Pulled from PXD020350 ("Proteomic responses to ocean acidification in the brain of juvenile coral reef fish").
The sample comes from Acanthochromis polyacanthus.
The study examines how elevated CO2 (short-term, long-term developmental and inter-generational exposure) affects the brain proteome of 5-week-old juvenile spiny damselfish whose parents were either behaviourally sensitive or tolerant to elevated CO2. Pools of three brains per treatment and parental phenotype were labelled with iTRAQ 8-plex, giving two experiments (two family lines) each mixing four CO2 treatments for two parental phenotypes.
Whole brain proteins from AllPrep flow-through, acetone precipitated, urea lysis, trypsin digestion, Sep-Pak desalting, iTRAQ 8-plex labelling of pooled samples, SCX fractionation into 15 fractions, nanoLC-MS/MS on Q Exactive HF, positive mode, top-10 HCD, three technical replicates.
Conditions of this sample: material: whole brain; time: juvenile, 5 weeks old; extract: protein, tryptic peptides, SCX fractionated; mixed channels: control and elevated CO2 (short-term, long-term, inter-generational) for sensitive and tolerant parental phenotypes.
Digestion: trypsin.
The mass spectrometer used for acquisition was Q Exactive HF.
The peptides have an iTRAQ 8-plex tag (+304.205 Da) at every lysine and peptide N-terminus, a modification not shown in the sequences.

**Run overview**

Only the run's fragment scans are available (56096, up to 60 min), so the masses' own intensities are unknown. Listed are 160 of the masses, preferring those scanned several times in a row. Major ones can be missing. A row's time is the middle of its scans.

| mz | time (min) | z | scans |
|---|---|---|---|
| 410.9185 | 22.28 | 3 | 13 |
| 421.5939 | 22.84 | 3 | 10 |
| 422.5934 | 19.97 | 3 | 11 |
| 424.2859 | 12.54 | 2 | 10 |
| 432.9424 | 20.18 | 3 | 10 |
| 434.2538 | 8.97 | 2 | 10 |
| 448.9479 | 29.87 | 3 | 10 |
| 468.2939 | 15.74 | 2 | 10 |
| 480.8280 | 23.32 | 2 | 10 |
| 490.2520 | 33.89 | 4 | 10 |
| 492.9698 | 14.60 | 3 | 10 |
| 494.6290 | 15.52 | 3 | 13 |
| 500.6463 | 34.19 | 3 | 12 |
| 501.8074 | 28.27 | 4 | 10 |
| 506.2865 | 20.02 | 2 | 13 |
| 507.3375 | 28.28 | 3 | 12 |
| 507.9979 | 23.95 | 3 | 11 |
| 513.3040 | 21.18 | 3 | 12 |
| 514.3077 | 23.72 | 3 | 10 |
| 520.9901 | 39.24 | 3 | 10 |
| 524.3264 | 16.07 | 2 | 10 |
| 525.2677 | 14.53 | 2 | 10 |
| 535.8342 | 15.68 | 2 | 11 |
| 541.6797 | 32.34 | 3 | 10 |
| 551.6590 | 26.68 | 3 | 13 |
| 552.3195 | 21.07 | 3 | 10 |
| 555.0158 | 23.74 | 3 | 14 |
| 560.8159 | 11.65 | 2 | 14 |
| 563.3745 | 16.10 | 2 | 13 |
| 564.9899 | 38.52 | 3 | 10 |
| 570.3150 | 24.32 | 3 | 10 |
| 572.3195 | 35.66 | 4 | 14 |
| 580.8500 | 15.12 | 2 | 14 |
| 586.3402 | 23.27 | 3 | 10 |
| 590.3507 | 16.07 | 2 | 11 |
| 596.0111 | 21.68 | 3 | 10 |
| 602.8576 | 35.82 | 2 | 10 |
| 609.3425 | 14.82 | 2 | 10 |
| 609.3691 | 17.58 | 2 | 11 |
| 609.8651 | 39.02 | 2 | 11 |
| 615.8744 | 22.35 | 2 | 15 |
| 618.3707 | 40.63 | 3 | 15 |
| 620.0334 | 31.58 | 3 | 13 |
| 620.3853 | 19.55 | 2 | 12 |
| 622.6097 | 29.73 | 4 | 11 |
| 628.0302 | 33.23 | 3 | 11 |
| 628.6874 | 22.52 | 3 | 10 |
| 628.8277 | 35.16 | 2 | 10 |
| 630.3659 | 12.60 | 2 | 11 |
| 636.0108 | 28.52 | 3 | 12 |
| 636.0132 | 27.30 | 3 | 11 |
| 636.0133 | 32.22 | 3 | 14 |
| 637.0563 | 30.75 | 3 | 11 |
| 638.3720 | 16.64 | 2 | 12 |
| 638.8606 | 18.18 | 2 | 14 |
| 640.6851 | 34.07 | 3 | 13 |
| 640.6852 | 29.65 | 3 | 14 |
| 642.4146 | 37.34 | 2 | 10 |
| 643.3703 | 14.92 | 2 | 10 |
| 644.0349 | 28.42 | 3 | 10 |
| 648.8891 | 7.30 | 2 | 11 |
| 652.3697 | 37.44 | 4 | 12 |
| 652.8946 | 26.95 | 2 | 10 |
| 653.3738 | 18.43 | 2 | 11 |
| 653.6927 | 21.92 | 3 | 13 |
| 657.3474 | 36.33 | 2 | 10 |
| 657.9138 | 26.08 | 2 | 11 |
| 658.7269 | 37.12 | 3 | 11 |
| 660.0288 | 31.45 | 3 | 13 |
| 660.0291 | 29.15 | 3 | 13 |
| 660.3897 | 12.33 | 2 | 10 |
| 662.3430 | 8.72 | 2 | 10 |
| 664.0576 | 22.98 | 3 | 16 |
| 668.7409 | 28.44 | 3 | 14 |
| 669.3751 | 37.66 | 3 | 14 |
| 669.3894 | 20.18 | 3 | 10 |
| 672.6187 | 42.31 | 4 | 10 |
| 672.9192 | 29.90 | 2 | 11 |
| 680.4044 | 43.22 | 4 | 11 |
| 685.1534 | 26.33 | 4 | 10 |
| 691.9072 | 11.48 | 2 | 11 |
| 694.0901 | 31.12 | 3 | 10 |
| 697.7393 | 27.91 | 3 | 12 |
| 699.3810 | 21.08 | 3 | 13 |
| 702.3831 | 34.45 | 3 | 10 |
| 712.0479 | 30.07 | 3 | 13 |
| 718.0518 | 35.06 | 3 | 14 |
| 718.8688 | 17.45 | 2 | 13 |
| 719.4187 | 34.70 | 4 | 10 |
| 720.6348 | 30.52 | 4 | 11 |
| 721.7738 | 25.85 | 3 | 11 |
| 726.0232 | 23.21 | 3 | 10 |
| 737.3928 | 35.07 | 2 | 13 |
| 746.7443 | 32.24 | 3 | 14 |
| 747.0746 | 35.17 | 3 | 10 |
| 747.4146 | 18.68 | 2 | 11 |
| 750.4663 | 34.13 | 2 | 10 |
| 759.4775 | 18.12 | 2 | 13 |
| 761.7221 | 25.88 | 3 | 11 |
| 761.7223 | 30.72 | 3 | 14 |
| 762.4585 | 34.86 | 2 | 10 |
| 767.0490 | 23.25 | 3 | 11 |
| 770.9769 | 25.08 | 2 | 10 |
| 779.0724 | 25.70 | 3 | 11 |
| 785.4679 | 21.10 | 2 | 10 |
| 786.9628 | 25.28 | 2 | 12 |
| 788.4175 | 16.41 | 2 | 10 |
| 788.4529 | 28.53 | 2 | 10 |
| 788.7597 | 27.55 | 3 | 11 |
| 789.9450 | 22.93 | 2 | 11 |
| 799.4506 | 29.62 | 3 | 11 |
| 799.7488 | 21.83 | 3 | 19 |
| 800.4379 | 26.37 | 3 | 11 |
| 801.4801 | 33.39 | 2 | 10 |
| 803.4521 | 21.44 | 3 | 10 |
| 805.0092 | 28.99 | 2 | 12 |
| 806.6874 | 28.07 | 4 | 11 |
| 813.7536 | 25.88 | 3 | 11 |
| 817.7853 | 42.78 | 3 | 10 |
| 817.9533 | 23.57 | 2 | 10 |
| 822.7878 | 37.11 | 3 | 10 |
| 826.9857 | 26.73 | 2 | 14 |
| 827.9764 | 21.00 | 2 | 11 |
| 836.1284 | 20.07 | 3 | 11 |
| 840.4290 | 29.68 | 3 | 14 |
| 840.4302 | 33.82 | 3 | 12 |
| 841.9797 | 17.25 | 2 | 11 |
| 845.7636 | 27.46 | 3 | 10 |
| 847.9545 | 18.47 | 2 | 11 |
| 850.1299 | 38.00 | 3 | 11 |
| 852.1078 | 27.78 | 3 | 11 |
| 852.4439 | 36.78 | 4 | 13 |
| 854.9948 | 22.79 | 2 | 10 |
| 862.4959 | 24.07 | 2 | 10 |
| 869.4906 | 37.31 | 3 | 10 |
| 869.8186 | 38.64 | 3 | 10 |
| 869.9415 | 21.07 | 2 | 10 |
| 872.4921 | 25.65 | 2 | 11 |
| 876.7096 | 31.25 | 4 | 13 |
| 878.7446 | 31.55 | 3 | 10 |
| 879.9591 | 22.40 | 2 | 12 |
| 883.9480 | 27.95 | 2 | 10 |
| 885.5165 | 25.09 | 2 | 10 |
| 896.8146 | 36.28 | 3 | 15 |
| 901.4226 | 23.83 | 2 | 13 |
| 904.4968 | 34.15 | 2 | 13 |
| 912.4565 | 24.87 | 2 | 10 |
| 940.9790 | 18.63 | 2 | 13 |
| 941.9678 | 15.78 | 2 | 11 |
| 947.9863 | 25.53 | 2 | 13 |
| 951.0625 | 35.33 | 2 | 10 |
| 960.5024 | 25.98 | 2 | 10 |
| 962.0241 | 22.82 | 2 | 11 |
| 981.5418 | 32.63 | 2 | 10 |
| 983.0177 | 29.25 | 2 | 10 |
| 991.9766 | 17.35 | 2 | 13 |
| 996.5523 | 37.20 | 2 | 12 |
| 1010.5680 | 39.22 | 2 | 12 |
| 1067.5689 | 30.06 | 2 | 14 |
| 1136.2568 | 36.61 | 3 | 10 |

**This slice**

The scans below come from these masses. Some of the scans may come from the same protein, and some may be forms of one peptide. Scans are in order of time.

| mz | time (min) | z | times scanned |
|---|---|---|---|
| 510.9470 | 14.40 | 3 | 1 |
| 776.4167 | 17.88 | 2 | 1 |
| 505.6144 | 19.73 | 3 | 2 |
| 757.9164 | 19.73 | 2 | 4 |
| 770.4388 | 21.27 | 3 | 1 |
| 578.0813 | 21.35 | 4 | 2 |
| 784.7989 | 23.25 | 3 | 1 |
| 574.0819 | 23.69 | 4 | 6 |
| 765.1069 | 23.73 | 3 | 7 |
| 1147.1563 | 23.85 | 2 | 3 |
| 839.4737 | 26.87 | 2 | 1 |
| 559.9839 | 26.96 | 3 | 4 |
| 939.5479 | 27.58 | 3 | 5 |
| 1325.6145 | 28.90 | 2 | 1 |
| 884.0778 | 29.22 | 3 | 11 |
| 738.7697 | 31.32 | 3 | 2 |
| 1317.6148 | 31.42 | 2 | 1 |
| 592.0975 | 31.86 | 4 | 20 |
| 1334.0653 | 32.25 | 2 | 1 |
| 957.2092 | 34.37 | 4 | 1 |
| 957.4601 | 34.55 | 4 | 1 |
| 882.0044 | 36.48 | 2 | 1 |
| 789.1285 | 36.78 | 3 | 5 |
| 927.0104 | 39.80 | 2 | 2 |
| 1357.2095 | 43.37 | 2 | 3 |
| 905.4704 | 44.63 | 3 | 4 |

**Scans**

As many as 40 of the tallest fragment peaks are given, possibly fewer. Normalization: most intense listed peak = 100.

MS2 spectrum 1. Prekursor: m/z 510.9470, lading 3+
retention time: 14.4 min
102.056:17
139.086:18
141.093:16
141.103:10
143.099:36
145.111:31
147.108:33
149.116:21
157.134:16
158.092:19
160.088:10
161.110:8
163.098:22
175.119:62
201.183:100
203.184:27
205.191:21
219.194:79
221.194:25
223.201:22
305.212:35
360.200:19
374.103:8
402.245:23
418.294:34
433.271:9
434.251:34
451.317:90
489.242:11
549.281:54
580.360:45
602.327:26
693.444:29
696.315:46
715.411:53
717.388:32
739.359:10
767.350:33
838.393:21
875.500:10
Match: EDM[Oxidation]AALEK
Confidence: 99%
Could also be: nothing close
From: Tubulin alpha chain (A0A3Q1I1N3)
Identified fragments: y1 at 451.317, y2 at 580.360, y3 at 693.444, b1 at 434.251, b2 at 549.281, b3 at 696.315, b4 at 767.350, b5 at 838.393, a4 at 739.359, E immonium at 102.056, intact tag at 305.212

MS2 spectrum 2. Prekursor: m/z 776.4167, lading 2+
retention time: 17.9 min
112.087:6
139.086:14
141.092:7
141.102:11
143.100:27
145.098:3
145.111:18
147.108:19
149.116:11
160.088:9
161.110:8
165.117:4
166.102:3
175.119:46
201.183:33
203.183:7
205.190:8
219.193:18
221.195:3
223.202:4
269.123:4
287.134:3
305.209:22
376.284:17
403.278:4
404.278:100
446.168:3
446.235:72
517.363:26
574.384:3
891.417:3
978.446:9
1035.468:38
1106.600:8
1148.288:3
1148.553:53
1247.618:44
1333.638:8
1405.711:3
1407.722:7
Match: VLGSGSSVDAAER
Confidence: 99%
Could also be: nothing close
From: Solute carrier family 3 member 2b (A0A3Q1HU89)
Identified fragments: y1 at 175.119, y4 at 446.235, y9 at 891.417, y10 at 978.446, y11 at 1035.468, y12 at 1148.553, b1 at 404.278, b2 at 517.363, b3 at 574.384, b9 at 1106.600, y2-NH3 at 287.134, a1 at 376.284, R-NH3 immonium at 112.087

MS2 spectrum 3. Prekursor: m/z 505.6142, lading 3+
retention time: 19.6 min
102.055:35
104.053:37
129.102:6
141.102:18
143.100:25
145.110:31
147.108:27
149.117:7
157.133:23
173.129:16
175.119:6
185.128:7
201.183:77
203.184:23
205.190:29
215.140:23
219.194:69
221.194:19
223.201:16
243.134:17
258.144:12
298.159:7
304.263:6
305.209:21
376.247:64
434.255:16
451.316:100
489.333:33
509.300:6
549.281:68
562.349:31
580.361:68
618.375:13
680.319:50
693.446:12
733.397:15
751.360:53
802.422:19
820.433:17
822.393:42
Relative to scan 1, the neutral mass is about 16.00 Da lighter. Shared peaks include that scan's b1, b2, y1, y2 and y3. Moved by the same mass: scan 1's b3 to 680.319, b4 to 751.360, b5 to 822.393.
Match: EDMAALEK
Confidence: 99%
Could also be: nothing close
From: Tubulin alpha chain (A0A3Q1I1N3)
Identified fragments: y1 at 451.316, y2 at 580.361, y3 at 693.446, b1 at 434.255, b2 at 549.281, b3 at 680.319, b4 at 751.360, b5 at 822.393, y2-H2O at 562.349, internal AL-CO at 157.133, internal AL at 185.128, internal LE-CO at 215.140, internal LE at 243.134, E immonium at 102.055, M immonium at 104.053

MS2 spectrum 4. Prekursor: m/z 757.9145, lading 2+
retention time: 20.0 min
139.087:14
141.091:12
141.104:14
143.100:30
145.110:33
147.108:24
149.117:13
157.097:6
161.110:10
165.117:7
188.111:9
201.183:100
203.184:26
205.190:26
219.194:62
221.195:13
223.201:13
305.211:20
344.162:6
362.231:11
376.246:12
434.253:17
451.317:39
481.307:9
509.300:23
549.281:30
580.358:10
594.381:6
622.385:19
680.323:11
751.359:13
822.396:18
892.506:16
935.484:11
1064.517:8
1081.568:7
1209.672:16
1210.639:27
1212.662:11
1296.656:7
The same neutral mass as scan 3, at another charge and at about the same time. The peaks in common include that scan's b1, b2, b3, b4, b5, y1 and y2.
Match: EDMAALEK
Confidence: 90%
Could also be: nothing close
From: Tubulin alpha chain (A0A3Q1I1N3)
Identified fragments: y1 at 451.317, y2 at 580.358, y7 at 1081.568, b1 at 434.253, b2 at 549.281, b3 at 680.323, b4 at 751.359, b5 at 822.396, b6 at 935.484, b7 at 1064.517, intact tag at 305.211

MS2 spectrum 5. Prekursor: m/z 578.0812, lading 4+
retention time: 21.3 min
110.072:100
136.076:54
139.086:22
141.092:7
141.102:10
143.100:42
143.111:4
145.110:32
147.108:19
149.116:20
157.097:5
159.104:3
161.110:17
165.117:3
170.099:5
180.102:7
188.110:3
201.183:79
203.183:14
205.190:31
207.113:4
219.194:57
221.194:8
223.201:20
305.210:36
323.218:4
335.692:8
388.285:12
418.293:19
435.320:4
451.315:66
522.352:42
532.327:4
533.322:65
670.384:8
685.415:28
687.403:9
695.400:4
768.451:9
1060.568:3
Match: LDHKFDLM[Oxidation]YAK
Confidence: 99%
Could also be: nothing close
From: Tubulin alpha chain (A0A3Q1I1N3)
Identified fragments: y1 at 451.315, y2 at 522.352, y3 at 685.415, y6 at 1060.568, b1 at 418.293, b2 at 533.322, b3 at 670.384, b3++ at 335.692, y4-CH4SO at 768.451, internal KFD at 695.400, H immonium at 110.072, Y immonium at 136.076, intact tag at 305.210

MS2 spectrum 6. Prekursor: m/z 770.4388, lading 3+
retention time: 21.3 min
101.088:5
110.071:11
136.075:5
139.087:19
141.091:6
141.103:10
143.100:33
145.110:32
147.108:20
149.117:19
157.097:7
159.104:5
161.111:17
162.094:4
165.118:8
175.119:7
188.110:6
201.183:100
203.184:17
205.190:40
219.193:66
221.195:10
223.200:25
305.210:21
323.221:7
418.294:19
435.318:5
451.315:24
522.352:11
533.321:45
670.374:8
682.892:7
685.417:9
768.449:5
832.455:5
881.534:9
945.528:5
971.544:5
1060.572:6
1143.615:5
The same neutral mass as scan 5, in a different charge state and at about the same time. Shared peaks include that scan's b1, b2, b3, y1, y2, y3 and y6.
Match: LDHKFDLM[Oxidation]YAK
Confidence: 99%
Could also be: nothing close
From: Tubulin alpha chain (A0A3Q1I1N3)
Identified fragments: y1 at 451.315, y2 at 522.352, y3 at 685.417, y4 at 832.455, y5 at 945.528, y6 at 1060.572, b1 at 418.294, b2 at 533.321, b3 at 670.374, b6++ at 682.892, y4-CH4SO at 768.449, y5-CH4SO at 881.534, H immonium at 110.071, Y immonium at 136.075, intact tag at 305.210

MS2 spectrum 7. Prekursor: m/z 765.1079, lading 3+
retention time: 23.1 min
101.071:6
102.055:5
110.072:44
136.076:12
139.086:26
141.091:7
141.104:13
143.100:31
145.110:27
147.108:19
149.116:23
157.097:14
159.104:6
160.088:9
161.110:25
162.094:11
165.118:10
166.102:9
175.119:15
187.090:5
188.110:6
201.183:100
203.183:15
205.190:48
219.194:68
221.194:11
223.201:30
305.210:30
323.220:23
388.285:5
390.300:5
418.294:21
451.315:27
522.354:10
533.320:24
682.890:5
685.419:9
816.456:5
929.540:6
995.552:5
Compared with scan 6, the neutral mass is about 15.99 Da lighter. Recurring here: that scan's b1, b2, b6++, y1, y2 and y3. Moved by the same mass: that scan's y4 to 816.456, y5 to 929.540.
Match: LDHKFDLMYAK
Confidence: 99%
Could also be: nothing close
From: Tubulin alpha chain (A0A3Q1I1N3)
Identified fragments: y1 at 451.315, y2 at 522.354, y3 at 685.419, y4 at 816.456, y5 at 929.540, b1 at 418.294, b2 at 533.320, b6++ at 682.890, a1 at 390.300, H immonium at 110.072, Y immonium at 136.076, intact tag at 305.210

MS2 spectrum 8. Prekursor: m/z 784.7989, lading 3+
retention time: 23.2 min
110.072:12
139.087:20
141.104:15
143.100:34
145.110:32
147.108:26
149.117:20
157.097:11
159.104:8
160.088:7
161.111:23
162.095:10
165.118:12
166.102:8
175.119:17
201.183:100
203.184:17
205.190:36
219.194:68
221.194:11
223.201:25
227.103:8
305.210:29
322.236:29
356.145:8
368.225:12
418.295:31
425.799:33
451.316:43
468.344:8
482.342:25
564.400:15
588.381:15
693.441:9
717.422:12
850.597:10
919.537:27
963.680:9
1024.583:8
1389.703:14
Match: LKIPDEEPEELK
Confidence: 99%
Could also be: nothing close
From: Solute carrier family 3 member 2b (A0A3Q1HU89)
Identified fragments: y1 at 451.316, y2 at 564.400, y3 at 693.441, y5 at 919.537, y9 at 1389.703, b1 at 418.295, b2 at 850.597, b2++ at 425.799, b3 at 963.680, b3++ at 482.342, b5++ at 588.381, b7++ at 717.422, internal EEP at 356.145, intact tag at 305.210

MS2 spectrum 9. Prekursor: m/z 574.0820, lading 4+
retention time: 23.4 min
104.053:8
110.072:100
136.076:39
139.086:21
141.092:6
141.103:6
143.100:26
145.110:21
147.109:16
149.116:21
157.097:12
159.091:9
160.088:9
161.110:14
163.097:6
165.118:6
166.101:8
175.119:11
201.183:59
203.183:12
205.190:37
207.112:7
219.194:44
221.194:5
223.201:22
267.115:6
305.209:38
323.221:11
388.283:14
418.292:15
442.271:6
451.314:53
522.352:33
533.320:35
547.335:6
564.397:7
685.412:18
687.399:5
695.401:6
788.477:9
The same neutral mass as scan 7, in a different charge state and at about the same time. Shared peaks include that scan's b1, b2, y1, y2 and y3.
Match: LDHKFDLMYAK
Confidence: 99%
Could also be: nothing close
From: Tubulin alpha chain (A0A3Q1I1N3)
Identified fragments: y1 at 451.314, y2 at 522.352, y3 at 685.412, b1 at 418.292, b2 at 533.320, internal KFD at 695.401, M immonium at 104.053, H immonium at 110.072, Y immonium at 136.076, intact tag at 305.209

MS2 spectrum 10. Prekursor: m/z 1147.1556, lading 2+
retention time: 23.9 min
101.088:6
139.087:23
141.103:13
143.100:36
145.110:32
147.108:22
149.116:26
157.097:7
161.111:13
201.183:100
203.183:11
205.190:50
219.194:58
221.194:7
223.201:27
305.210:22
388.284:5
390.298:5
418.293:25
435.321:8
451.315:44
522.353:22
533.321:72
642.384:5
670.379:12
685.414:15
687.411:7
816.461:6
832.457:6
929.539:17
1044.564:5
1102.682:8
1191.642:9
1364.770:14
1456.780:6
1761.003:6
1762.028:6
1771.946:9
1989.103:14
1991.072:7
The same neutral mass as scan 9, at another charge and at about the same time. The peaks in common include scan 9's b1, b2, y1, y2 and y3.
Match: LDHKFDLMYAK
Confidence: 99%
Could also be: nothing close
From: Tubulin alpha chain (A0A3Q1I1N3)
Identified fragments: y1 at 451.315, y2 at 522.353, y3 at 685.414, y4 at 816.461, y5 at 929.539, y6 at 1044.564, y7 at 1191.642, y9 at 1761.003, b1 at 418.293, b2 at 533.321, b3 at 670.379, b4 at 1102.682, b6 at 1364.770, b9 at 1771.946, a1 at 390.298, a3 at 642.384, internal DHKF at 832.457, intact tag at 305.210

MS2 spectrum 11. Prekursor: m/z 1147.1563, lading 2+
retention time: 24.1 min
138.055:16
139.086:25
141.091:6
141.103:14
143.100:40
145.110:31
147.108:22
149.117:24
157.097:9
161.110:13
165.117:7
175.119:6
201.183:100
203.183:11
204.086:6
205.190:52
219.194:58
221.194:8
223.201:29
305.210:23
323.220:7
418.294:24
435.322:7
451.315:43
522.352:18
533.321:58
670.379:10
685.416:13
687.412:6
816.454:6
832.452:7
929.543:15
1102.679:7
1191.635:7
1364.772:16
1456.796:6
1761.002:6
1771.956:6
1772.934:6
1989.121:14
The same neutral mass as scan 9, at another charge. Shared peaks include scan 9's b1, b2, y1, y2 and y3.
Match: LDHKFDLMYAK
Confidence: 99%
Could also be: nothing close
From: Tubulin alpha chain (A0A3Q1I1N3)
Identified fragments: y1 at 451.315, y2 at 522.352, y3 at 685.416, y4 at 816.454, y5 at 929.543, y7 at 1191.635, y9 at 1761.002, b1 at 418.294, b2 at 533.321, b3 at 670.379, b4 at 1102.679, b6 at 1364.772, b9 at 1771.956, internal DHKF at 832.452, intact tag at 305.210

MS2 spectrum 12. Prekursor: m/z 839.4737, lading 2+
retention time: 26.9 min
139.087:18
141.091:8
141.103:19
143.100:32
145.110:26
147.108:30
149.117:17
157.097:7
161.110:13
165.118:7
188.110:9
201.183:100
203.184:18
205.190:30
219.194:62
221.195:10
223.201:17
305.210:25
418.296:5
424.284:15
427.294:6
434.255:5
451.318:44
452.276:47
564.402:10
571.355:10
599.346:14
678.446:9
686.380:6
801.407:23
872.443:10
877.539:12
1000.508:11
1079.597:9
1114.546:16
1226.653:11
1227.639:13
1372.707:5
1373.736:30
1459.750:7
Match: FFSDAQNLK
Confidence: 99%
Could also be: nothing close
From: Solute carrier family 3 member 2b (A0A3Q1HU89)
Identified fragments: y1 at 451.318, y2 at 564.402, y3 at 678.446, y5 at 877.539, y7 at 1079.597, y8 at 1226.653, b1 at 452.276, b2 at 599.346, b3 at 686.380, b4 at 801.407, b5 at 872.443, b6 at 1000.508, b7 at 1114.546, b8 at 1227.639, a1 at 424.284, a2 at 571.355, intact tag at 305.210

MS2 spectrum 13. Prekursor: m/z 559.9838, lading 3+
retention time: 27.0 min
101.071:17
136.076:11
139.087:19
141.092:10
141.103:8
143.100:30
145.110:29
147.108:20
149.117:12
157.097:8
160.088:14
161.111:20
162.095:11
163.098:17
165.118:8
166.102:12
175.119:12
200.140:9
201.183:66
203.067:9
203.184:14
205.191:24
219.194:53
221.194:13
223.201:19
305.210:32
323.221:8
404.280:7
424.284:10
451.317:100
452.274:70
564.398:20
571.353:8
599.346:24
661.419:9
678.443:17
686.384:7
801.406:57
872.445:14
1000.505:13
Same neutral mass as scan 12, in a different charge state and at about the same time. The peaks in common include that scan's b2, b3, b4, b5, b6, y1, y2 and y3.
Match: FFSDAQNLK
Confidence: 99%
Could also be: nothing close
From: Solute carrier family 3 member 2b (A0A3Q1HU89)
Identified fragments: y1 at 451.317, y2 at 564.398, y3 at 678.443, b1 at 452.274, b2 at 599.346, b3 at 686.384, b4 at 801.406, b5 at 872.445, b6 at 1000.505, y3-NH3 at 661.419, a1 at 424.284, a2 at 571.353, internal SD at 203.067, Q immonium at 101.071, intact tag at 305.210

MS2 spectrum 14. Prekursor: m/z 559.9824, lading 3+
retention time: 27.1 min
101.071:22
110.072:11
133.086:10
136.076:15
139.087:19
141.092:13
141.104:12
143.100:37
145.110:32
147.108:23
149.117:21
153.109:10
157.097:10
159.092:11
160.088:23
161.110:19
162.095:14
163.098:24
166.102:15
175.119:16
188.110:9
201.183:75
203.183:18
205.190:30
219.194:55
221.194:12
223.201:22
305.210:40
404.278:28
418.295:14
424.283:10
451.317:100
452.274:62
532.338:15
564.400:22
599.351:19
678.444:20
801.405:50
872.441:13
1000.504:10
The same precursor as scan 13 and at about the same time. Recurring here: that scan's b1, b2, b4, b5, b6, y1, y2 and y3.
Match: FFSDAQNLK
Confidence: 99%
Could also be: nothing close
From: Solute carrier family 3 member 2b (A0A3Q1HU89)
Identified fragments: y1 at 451.317, y2 at 564.400, y3 at 678.444, b1 at 452.274, b2 at 599.351, b4 at 801.405, b5 at 872.441, b6 at 1000.504, a1 at 424.283, Q immonium at 101.071, intact tag at 305.210

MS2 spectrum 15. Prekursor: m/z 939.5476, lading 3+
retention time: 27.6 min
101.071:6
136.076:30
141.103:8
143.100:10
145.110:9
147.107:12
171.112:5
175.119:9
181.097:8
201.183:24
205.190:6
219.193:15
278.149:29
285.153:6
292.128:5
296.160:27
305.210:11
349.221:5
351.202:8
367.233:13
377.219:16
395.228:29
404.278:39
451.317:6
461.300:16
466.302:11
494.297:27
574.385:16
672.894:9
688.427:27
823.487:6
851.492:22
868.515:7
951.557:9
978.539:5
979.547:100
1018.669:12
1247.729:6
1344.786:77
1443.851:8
Match: VGINYQPPTVVPGGDLAKVQR
Confidence: 99%
Could also be: nothing close
From: Tubulin alpha chain (A0A3Q1I1N3)
Identified fragments: y1 at 175.119, y6 at 1018.669, y9 at 1247.729, y10 at 1344.786, y10++ at 672.894, y11 at 1443.851, b1 at 404.278, b2 at 461.300, b3 at 574.385, b4 at 688.427, b5 at 851.492, b6 at 979.547, a6 at 951.557, internal GI at 171.112, internal PPT-H2O at 278.149, internal GIN at 285.153, internal YQ at 292.128, internal PPT at 296.160, internal PPTV at 395.228, internal PPTVV at 494.297, Q immonium at 101.071, Y immonium at 136.076, intact tag at 305.210

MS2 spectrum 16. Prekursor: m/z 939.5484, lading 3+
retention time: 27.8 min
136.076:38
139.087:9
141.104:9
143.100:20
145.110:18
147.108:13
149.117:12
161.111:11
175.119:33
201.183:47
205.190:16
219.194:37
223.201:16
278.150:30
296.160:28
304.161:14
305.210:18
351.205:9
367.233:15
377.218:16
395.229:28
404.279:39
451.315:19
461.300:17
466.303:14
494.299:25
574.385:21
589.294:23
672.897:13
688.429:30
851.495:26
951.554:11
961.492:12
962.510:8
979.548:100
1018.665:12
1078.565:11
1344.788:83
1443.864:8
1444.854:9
The same precursor as scan 15 and at about the same time. The peaks in common include scan 15's b4, b5, b6, y1, y6, y10, y10++ and y11.
Match: VGINYQPPTVVPGGDLAKVQR
Confidence: 99%
Could also be: nothing close
From: Tubulin alpha chain (A0A3Q1I1N3)
Identified fragments: y1 at 175.119, y6 at 1018.665, y10 at 1344.788, y10++ at 672.897, y11 at 1443.864, b1 at 404.279, b2 at 461.300, b3 at 574.385, b4 at 688.429, b5 at 851.495, b6 at 979.548, a6 at 951.554, internal PPT-H2O at 278.150, internal PPT at 296.160, internal PPTV at 395.229, internal PPTVV at 494.299, Y immonium at 136.076, intact tag at 305.210

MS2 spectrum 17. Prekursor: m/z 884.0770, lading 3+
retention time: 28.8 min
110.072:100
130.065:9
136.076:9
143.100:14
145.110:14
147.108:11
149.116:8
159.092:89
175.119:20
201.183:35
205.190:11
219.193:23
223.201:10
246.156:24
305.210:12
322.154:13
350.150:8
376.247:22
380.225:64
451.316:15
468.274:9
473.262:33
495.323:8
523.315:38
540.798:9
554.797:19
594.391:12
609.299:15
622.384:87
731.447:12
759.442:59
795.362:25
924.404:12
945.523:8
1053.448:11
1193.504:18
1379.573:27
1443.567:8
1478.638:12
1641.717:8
Match: AFVHWYVGEGM[Oxidation]EEGEFSEAR
Confidence: 99%
Could also be: nothing close
From: Tubulin alpha chain (A0A3Q1I1N3)
Identified fragments: y1 at 175.119, y2 at 246.156, y5 at 609.299, y7 at 795.362, y8 at 924.404, y9 at 1053.448, y13 at 1443.567, b1 at 376.247, b2 at 523.315, b3 at 622.384, b4 at 759.442, b4++ at 380.225, b5 at 945.523, b5++ at 473.262, b6++ at 554.797, y11-CH4SO at 1193.504, y13-CH4SO at 1379.573, y14-CH4SO at 1478.638, a2 at 495.323, a3 at 594.391, a4 at 731.447, internal WY-CO at 322.154, internal WY at 350.150, H immonium at 110.072, Y immonium at 136.076, W immonium at 159.092, intact tag at 305.210

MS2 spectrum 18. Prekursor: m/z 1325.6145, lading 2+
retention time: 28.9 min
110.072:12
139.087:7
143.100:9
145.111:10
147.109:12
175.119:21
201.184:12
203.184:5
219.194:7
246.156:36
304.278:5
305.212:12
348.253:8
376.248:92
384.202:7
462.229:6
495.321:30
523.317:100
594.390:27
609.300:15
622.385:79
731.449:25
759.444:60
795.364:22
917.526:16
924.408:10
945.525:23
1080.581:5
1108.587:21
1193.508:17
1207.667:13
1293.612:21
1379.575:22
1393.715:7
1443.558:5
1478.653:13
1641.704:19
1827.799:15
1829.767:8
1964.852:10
The same neutral mass as scan 17, in a different charge state and at about the same time. Shared peaks include scan 17's b4, b5, y1, y2, y5, y7, y8 and y13.
Match: AFVHWYVGEGM[Oxidation]EEGEFSEAR
Confidence: 99%
Could also be: nothing close
From: Tubulin alpha chain (A0A3Q1I1N3)
Identified fragments: y1 at 175.119, y2 at 246.156, y4 at 462.229, y5 at 609.300, y7 at 795.364, y8 at 924.408, y13 at 1443.558, b1 at 376.248, b2 at 523.317, b3 at 622.385, b4 at 759.444, b5 at 945.525, b6 at 1108.587, b7 at 1207.667, b9 at 1393.715, y11-CH4SO at 1193.508, y13-CH4SO at 1379.575, y15-CH4SO at 1641.704, a1 at 348.253, a2 at 495.321, a3 at 594.390, a4 at 731.449, a5 at 917.526, parent-CH4SO++ at 1293.612, internal FVH at 384.202, H immonium at 110.072, intact tag at 305.212

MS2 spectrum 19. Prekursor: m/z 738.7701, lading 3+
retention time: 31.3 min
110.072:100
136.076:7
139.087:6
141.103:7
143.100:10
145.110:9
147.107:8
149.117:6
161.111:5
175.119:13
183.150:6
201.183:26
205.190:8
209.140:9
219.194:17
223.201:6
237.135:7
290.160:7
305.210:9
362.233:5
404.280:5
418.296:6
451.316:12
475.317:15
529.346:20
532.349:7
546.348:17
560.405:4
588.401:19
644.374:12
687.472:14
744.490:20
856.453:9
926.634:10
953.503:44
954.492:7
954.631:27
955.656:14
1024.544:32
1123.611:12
Match: GLIVGPIHVAPPDDAVALR
Confidence: 99%
Could also be: nothing close
From: Solute carrier family 3 member 2b (A0A3Q1HU89)
Identified fragments: y1 at 175.119, y5 at 529.346, y6 at 644.374, y8 at 856.453, y9 at 953.503, y10 at 1024.544, y11 at 1123.611, b1 at 362.233, b2 at 475.317, b3 at 588.401, b4 at 687.472, b5 at 744.490, b7 at 954.631, b8++ at 546.348, a3 at 560.405, a7 at 926.634, internal HV-CO at 209.140, internal HV at 237.135, H immonium at 110.072, intact tag at 305.210

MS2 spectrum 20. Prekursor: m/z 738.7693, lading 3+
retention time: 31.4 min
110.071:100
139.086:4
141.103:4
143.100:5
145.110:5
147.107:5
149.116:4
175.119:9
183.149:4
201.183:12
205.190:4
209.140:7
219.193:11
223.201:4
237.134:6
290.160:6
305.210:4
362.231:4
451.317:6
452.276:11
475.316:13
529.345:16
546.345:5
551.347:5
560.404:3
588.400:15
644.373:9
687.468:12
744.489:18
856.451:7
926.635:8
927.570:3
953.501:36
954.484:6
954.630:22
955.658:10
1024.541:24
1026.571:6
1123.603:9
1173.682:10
Same precursor as scan 19 and at about the same time. Recurring here: that scan's b8++, y1, y5, y6, y8, y9, y10 and y11.
Match: GLIVGPIHVAPPDDAVALR
Confidence: 99%
Could also be: nothing close
From: Solute carrier family 3 member 2b (A0A3Q1HU89)
Identified fragments: y1 at 175.119, y5 at 529.345, y6 at 644.373, y8 at 856.451, y9 at 953.501, y10 at 1024.541, y11 at 1123.603, b1 at 362.231, b2 at 475.316, b3 at 588.400, b4 at 687.468, b5 at 744.489, b7 at 954.630, b8++ at 546.345, a3 at 560.404, a7 at 926.635, internal HV-CO at 209.140, internal HV at 237.134, H immonium at 110.071, intact tag at 305.210

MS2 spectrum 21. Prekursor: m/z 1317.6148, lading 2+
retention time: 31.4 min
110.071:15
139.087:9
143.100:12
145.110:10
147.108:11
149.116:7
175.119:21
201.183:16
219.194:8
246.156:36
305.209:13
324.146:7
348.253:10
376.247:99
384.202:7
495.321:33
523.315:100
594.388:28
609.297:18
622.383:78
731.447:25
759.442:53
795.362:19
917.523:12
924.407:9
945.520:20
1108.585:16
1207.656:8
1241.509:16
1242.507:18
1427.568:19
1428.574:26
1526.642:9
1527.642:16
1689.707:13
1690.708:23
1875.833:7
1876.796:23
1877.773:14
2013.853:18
Relative to scan 17, this peptide measures about 15.99 Da lighter. Recurring here: scan 17's b3, b4, b5, y1, y2, y5, y7 and y8. Moved by the same mass: scan 17's y13 to 1427.568.
Match: AFVHWYVGEGMEEGEFSEAR
Confidence: 99%
Could also be: nothing close
From: Tubulin alpha chain (A0A3Q1I1N3)
Identified fragments: y1 at 175.119, y2 at 246.156, y5 at 609.297, y7 at 795.362, y8 at 924.407, y11 at 1241.509, y13 at 1427.568, y14 at 1526.642, y15 at 1689.707, b1 at 376.247, b2 at 523.315, b3 at 622.383, b4 at 759.442, b5 at 945.520, b6 at 1108.585, b7 at 1207.656, a1 at 348.253, a2 at 495.321, a3 at 594.388, a4 at 731.447, a5 at 917.523, internal HW at 324.146, internal FVH at 384.202, H immonium at 110.071, intact tag at 305.209, y11 iso1 at 1242.507, y13 iso1 at 1428.574, y14 iso1 at 1527.642, y15 iso1 at 1690.708

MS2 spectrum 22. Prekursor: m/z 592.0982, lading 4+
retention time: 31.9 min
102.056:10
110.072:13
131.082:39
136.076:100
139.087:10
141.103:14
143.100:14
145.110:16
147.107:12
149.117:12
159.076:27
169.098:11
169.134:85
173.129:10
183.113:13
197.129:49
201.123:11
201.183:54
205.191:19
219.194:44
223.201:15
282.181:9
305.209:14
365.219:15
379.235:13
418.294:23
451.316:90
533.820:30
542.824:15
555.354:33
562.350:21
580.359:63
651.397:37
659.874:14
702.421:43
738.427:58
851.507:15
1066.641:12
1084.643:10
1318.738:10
Match: IHFPLATYAPVISAEK
Confidence: 99%
Could also be: nothing close
From: Tubulin alpha chain (A0A3Q1I1N3)
Identified fragments: y1 at 451.316, y2 at 580.359, y3 at 651.397, y4 at 738.427, y5 at 851.507, b1 at 418.294, b2 at 555.354, b3 at 702.421, b7 at 1084.643, b7++ at 542.824, b9 at 1318.738, b9++ at 659.874, y2-H2O at 562.350, b7-H2O++ at 533.820, internal SA-CO at 131.082, internal AP-CO at 141.103, internal SA at 159.076, internal AP at 169.098, internal PV-CO at 169.134, internal IS-CO at 173.129, internal IS-H2O at 183.113, internal PV at 197.129, internal IS at 201.123, internal PLA at 282.181, E immonium at 102.056, H immonium at 110.072, Y immonium at 136.076

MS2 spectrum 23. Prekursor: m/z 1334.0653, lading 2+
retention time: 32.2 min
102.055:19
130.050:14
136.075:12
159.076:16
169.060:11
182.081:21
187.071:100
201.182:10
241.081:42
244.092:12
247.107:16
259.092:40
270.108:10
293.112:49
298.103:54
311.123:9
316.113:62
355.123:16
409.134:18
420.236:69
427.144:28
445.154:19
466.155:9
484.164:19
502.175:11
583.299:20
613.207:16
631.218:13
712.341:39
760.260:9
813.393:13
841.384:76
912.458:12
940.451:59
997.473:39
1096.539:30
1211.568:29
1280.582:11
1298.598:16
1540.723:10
Match: DYEEVGVDSIEGEGEEEGEEY
Confidence: 99%
Could also be: nothing close
From: Tubulin alpha chain (A0A3Q1I1N3)
Identified fragments: y1 at 182.081, y2 at 311.123, b1 at 420.236, b2 at 583.299, b3 at 712.341, b4 at 841.384, b5 at 940.451, b6 at 997.473, b7 at 1096.539, b8 at 1211.568, b9 at 1298.598, b11 at 1540.723, y2-H2O at 293.112, b9-H2O at 1280.582, a4 at 813.393, a5 at 912.458, internal EG-CO at 159.076, internal EG-H2O at 169.060, internal EG at 187.071, internal EE-H2O at 241.081, internal GEG at 244.092, internal EE at 259.092, internal EGE-H2O at 298.103, internal EGE at 316.113, internal EGEE at 445.154, E immonium at 102.055, Y immonium at 136.075

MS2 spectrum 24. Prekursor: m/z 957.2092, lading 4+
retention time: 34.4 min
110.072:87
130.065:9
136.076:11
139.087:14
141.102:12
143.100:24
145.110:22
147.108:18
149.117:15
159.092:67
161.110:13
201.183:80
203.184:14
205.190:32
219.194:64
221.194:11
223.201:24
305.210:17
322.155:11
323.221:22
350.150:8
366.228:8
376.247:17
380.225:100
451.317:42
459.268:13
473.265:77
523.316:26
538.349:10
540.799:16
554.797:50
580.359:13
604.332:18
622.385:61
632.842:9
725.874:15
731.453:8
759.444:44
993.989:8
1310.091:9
Compared with scan 21, the neutral mass is about 1191.59 Da heavier. Recurring here: scan 21's b1, b2, b3 and b4.
Match: AFVHWYVGEGMEEGEFSEAREDMAALEK
Confidence: 90%
Could also be: nothing close
From: Tubulin alpha chain (A0A3Q1I1N3)
Identified fragments: y1 at 451.317, y2 at 580.359, y15++ at 993.989, y21++ at 1310.091, b1 at 376.247, b2 at 523.316, b3 at 622.385, b4 at 759.444, b4++ at 380.225, b5++ at 473.265, b6++ at 554.797, b7++ at 604.332, b8++ at 632.842, b10++ at 725.874, a4 at 731.453, internal WY-CO at 322.155, internal WY at 350.150, H immonium at 110.072, Y immonium at 136.076, W immonium at 159.092, intact tag at 305.210

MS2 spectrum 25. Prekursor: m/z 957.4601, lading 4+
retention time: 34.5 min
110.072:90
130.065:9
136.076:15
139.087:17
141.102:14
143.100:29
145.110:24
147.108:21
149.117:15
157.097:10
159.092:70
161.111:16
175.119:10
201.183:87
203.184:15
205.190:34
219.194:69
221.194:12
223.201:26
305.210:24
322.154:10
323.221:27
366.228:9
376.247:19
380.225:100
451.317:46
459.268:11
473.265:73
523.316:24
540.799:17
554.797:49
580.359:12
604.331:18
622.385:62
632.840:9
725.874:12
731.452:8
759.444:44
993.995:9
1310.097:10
Match: AFVHWYVGEGMEEGEFSEAREDMAALEK as its M+1 isotope
Confidence: 90%
Could also be: nothing close
From: Tubulin alpha chain (A0A3Q1I1N3)
Identified fragments: y1 at 451.317, y2 at 580.359, y15++ at 993.995, y21++ at 1310.097, b1 at 376.247, b2 at 523.316, b3 at 622.385, b4 at 759.444, b4++ at 380.225, b5++ at 473.265, b6++ at 554.797, b7++ at 604.331, b8++ at 632.840, b10++ at 725.874, a4 at 731.452, internal VG at 157.097, H immonium at 110.072, Y immonium at 136.076, W immonium at 159.092, intact tag at 305.210

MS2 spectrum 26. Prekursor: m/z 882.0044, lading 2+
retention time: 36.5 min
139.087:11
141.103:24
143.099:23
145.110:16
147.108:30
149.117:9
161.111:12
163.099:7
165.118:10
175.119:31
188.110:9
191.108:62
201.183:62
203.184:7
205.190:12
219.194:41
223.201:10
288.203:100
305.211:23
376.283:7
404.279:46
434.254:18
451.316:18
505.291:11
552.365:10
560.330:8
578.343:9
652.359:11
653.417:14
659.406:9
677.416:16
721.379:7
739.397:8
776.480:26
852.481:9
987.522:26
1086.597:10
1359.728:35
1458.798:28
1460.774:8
Match: VSSVVPSLWTDIR
Confidence: 99%
Could also be: nothing close
From: Solute carrier family 3 member 2b (A0A3Q1HU89)
Identified fragments: y1 at 175.119, y2 at 288.203, y8 at 987.522, y9 at 1086.597, y12 at 1359.728, b1 at 404.279, b3 at 578.343, b4 at 677.416, b5 at 776.480, b3-H2O at 560.330, b4-H2O at 659.406, a1 at 376.283, intact tag at 305.211

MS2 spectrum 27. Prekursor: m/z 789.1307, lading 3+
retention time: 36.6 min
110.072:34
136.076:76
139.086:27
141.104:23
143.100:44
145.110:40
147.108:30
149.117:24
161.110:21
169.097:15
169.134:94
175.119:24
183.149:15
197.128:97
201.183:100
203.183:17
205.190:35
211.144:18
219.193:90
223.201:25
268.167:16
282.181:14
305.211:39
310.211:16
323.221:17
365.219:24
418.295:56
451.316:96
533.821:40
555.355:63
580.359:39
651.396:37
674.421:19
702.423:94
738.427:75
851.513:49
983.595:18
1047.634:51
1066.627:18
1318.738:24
The same neutral mass as scan 22, at another charge, but 5 min later. The peaks in common include scan 22's b2, b3, b9, y1, y2, y3, y4 and y5.
Match: IHFPLATYAPVISAEK
Confidence: 99%
Could also be: nothing close
From: Tubulin alpha chain (A0A3Q1I1N3)
Identified fragments: y1 at 451.316, y2 at 580.359, y3 at 651.396, y4 at 738.427, y5 at 851.513, y7 at 1047.634, b1 at 418.295, b2 at 555.355, b3 at 702.423, b6 at 983.595, b9 at 1318.738, b7-H2O at 1066.627, b7-H2O++ at 533.821, a3 at 674.421, internal AP-CO at 141.104, internal AP at 169.097, internal PV-CO at 169.134, internal PL-CO at 183.149, internal PV at 197.128, internal PL at 211.144, internal APV at 268.167, internal PLA at 282.181, internal PVI at 310.211, H immonium at 110.072, Y immonium at 136.076, intact tag at 305.211

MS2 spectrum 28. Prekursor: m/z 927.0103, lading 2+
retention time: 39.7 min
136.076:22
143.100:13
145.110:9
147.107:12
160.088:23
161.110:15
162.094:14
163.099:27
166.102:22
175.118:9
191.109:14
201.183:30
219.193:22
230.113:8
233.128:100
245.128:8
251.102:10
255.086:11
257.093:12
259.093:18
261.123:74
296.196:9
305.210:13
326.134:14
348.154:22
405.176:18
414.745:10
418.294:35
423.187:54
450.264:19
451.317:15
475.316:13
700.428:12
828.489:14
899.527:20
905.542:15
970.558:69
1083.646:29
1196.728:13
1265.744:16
Match: LGPQQAAILSFPYSG
Confidence: 99%
Could also be: nothing close
From: Solute carrier family 3 member 2b (A0A3Q1HU89)
Identified fragments: y3 at 326.134, y4 at 423.187, b1 at 418.294, b2 at 475.316, b4 at 700.428, b5 at 828.489, b6 at 899.527, b7 at 970.558, b8 at 1083.646, b9 at 1196.728, y4-H2O at 405.176, b10-H2O at 1265.744, internal PYS at 348.154, Y immonium at 136.076, intact tag at 305.210

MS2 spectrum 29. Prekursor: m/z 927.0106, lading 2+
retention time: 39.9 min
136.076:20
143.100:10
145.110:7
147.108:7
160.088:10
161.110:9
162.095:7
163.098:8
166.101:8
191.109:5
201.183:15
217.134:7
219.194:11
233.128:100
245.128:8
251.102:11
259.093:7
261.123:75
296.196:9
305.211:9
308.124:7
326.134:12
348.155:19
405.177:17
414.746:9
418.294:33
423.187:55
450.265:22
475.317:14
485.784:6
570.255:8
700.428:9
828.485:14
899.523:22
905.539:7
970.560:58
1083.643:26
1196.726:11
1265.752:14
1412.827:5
Same precursor as scan 28 and at about the same time. The peaks in common include scan 28's b4, b5, b6, b7, b8, b9, y3 and y4.
Match: LGPQQAAILSFPYSG
Confidence: 99%
Could also be: nothing close
From: Solute carrier family 3 member 2b (A0A3Q1HU89)
Identified fragments: y3 at 326.134, y4 at 423.187, y5 at 570.255, b1 at 418.294, b2 at 475.317, b4 at 700.428, b5 at 828.485, b6 at 899.523, b7 at 970.560, b8 at 1083.643, b9 at 1196.726, y3-H2O at 308.124, y4-H2O at 405.177, b10-H2O at 1265.752, b11-H2O at 1412.827, internal FP-CO at 217.134, internal PY-CO at 233.128, internal FP at 245.128, internal YS at 251.102, internal PY at 261.123, internal PYS at 348.155, Y immonium at 136.076, intact tag at 305.211

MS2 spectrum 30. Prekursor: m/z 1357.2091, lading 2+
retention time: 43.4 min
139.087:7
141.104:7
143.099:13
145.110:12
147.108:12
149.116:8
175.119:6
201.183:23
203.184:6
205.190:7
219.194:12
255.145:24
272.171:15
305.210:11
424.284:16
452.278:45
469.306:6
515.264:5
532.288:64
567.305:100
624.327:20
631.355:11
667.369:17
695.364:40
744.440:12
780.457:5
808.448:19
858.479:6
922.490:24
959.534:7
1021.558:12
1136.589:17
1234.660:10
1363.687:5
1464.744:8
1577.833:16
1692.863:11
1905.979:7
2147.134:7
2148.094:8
Match: FDGALNVDLTEFQTNLVPYPR
Confidence: 99%
Could also be: nothing close
From: Tubulin alpha chain (A0A3Q1I1N3)
Identified fragments: y1 at 175.119, y2 at 272.171, y4 at 532.288, y5 at 631.355, y6 at 744.440, y7 at 858.479, y8 at 959.534, y10 at 1234.660, y11 at 1363.687, y12 at 1464.744, y13 at 1577.833, y14 at 1692.863, y16 at 1905.979, y19 at 2147.134, b1 at 452.278, b2 at 567.305, b3 at 624.327, b4 at 695.364, b5 at 808.448, b6 at 922.490, b7 at 1021.558, b8 at 1136.589, y2-NH3 at 255.145, y4-NH3 at 515.264, a1 at 424.284, a4 at 667.369, a5 at 780.457, intact tag at 305.210

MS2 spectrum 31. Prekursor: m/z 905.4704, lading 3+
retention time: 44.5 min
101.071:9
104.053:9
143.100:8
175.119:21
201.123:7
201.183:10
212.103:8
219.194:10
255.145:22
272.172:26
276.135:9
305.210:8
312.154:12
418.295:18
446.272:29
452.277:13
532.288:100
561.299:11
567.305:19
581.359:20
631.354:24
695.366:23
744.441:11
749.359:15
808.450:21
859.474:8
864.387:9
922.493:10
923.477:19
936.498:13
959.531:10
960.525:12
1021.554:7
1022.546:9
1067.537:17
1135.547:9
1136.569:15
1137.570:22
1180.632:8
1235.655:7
Match: FDGALNVDLTEFQTN[Deamidated]LVPYPR
Confidence: 45%
Could also be: FDGALN[Deamidated]VDLTEFQTNLVPYPR - 40%; FDGALNVDLTEFQ[Deamidated]TNLVPYPR - 10%
Positional isomers that this scan does not fully resolve.
From: Tubulin alpha chain (A0A3Q1I1N3)
Identified fragments, taking the likeliest candidate: y1 at 175.119, y2 at 272.172, y4 at 532.288, y5 at 631.354, y6 at 744.441, y7 at 859.474, y8 at 960.525, y10 at 1235.655, b1 at 452.277, b2 at 567.305, b4 at 695.366, b5 at 808.450, b6 at 922.493, b7 at 1021.554, y2-NH3 at 255.145, internal FQ at 276.135, Q immonium at 101.071, intact tag at 305.210

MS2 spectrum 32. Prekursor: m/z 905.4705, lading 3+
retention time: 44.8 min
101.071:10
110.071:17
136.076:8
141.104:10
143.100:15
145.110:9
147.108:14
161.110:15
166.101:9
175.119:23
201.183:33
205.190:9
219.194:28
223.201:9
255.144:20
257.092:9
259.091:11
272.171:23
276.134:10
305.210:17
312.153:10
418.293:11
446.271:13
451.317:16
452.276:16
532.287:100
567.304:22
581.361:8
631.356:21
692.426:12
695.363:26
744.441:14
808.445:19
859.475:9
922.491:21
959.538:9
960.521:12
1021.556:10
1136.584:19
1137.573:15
Against scan 30, this peptide measures about 0.99 Da heavier. Shared peaks include scan 30's b6, b7, b8, y1, y2, y4, y5 and y6. Shifted by that mass: scan 30's y7 to 859.475, y8 to 960.521.
Match: FDGALNVDLTEFQTN[Deamidated]LVPYPR
Confidence: 90%
Could also be: nothing close
From: Tubulin alpha chain (A0A3Q1I1N3)
Identified fragments: y1 at 175.119, y2 at 272.171, y4 at 532.287, y5 at 631.356, y6 at 744.441, y7 at 859.475, y8 at 960.521, b1 at 452.276, b2 at 567.304, b4 at 695.363, b5 at 808.445, b6 at 922.491, b7 at 1021.556, b8 at 1136.584, y2-NH3 at 255.144, internal FQ at 276.134, Q immonium at 101.071, Y immonium at 136.076, intact tag at 305.210

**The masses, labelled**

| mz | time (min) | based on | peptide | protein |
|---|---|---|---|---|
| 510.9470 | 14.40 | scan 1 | EDM[Oxidation]AALEK | Tubulin alpha chain (A0A3Q1I1N3) |
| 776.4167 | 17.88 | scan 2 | VLGSGSSVDAAER | Solute carrier family 3 member 2b (A0A3Q1HU89) |
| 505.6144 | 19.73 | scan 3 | EDMAALEK | Tubulin alpha chain (A0A3Q1I1N3) |
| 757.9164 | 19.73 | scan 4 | EDMAALEK | Tubulin alpha chain (A0A3Q1I1N3) |
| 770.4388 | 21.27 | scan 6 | LDHKFDLM[Oxidation]YAK | Tubulin alpha chain (A0A3Q1I1N3) |
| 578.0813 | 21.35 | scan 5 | LDHKFDLM[Oxidation]YAK | Tubulin alpha chain (A0A3Q1I1N3) |
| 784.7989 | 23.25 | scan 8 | LKIPDEEPEELK | Solute carrier family 3 member 2b (A0A3Q1HU89) |
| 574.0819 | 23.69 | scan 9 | LDHKFDLMYAK | Tubulin alpha chain (A0A3Q1I1N3) |
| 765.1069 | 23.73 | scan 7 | LDHKFDLMYAK | Tubulin alpha chain (A0A3Q1I1N3) |
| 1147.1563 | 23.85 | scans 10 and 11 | LDHKFDLMYAK | Tubulin alpha chain (A0A3Q1I1N3) |
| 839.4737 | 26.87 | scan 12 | FFSDAQNLK | Solute carrier family 3 member 2b (A0A3Q1HU89) |
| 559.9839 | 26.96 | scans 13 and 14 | FFSDAQNLK | Solute carrier family 3 member 2b (A0A3Q1HU89) |
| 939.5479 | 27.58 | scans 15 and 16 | VGINYQPPTVVPGGDLAKVQR | Tubulin alpha chain (A0A3Q1I1N3) |
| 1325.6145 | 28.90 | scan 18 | AFVHWYVGEGM[Oxidation]EEGEFSEAR | Tubulin alpha chain (A0A3Q1I1N3) |
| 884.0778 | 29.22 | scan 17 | AFVHWYVGEGM[Oxidation]EEGEFSEAR | Tubulin alpha chain (A0A3Q1I1N3) |
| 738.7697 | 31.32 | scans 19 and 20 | GLIVGPIHVAPPDDAVALR | Solute carrier family 3 member 2b (A0A3Q1HU89) |
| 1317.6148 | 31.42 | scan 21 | AFVHWYVGEGMEEGEFSEAR | Tubulin alpha chain (A0A3Q1I1N3) |
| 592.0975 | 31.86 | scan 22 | IHFPLATYAPVISAEK | Tubulin alpha chain (A0A3Q1I1N3) |
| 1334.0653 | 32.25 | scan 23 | DYEEVGVDSIEGEGEEEGEEY | Tubulin alpha chain (A0A3Q1I1N3) |
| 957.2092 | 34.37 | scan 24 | AFVHWYVGEGMEEGEFSEAREDMAALEK | Tubulin alpha chain (A0A3Q1I1N3) |
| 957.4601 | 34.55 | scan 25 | AFVHWYVGEGMEEGEFSEAREDMAALEK as its M+1 isotope | Tubulin alpha chain (A0A3Q1I1N3) |
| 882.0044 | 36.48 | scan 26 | VSSVVPSLWTDIR | Solute carrier family 3 member 2b (A0A3Q1HU89) |
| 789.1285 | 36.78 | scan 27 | IHFPLATYAPVISAEK | Tubulin alpha chain (A0A3Q1I1N3) |
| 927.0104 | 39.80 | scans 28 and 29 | LGPQQAAILSFPYSG | Solute carrier family 3 member 2b (A0A3Q1HU89) |
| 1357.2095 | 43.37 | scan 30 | FDGALNVDLTEFQTNLVPYPR | Tubulin alpha chain (A0A3Q1I1N3) |
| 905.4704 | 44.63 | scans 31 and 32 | FDGALNVDLTEFQTN[Deamidated]LVPYPR | Tubulin alpha chain (A0A3Q1I1N3) |

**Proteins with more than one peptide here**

- Scans 1, 3, 4, 5, 6, 7, 9, 10, 11, 15, 16, 17, 18, 21, 22, 23, 24, 25, 27, 30, 31 and 32: 8 peptides of Tubulin alpha chain (A0A3Q1I1N3). These scans cover residues 290-326, 399-419, 437-447 and 449-497 of its 497 residues.
- Scans 2, 8, 12, 13, 14, 19, 20, 26, 28 and 29: 6 peptides of Solute carrier family 3 member 2b (A0A3Q1HU89). These scans cover residues 83-94, 166-174, 190-208, 287-299, 343-355 and 542-556 of its 556 residues.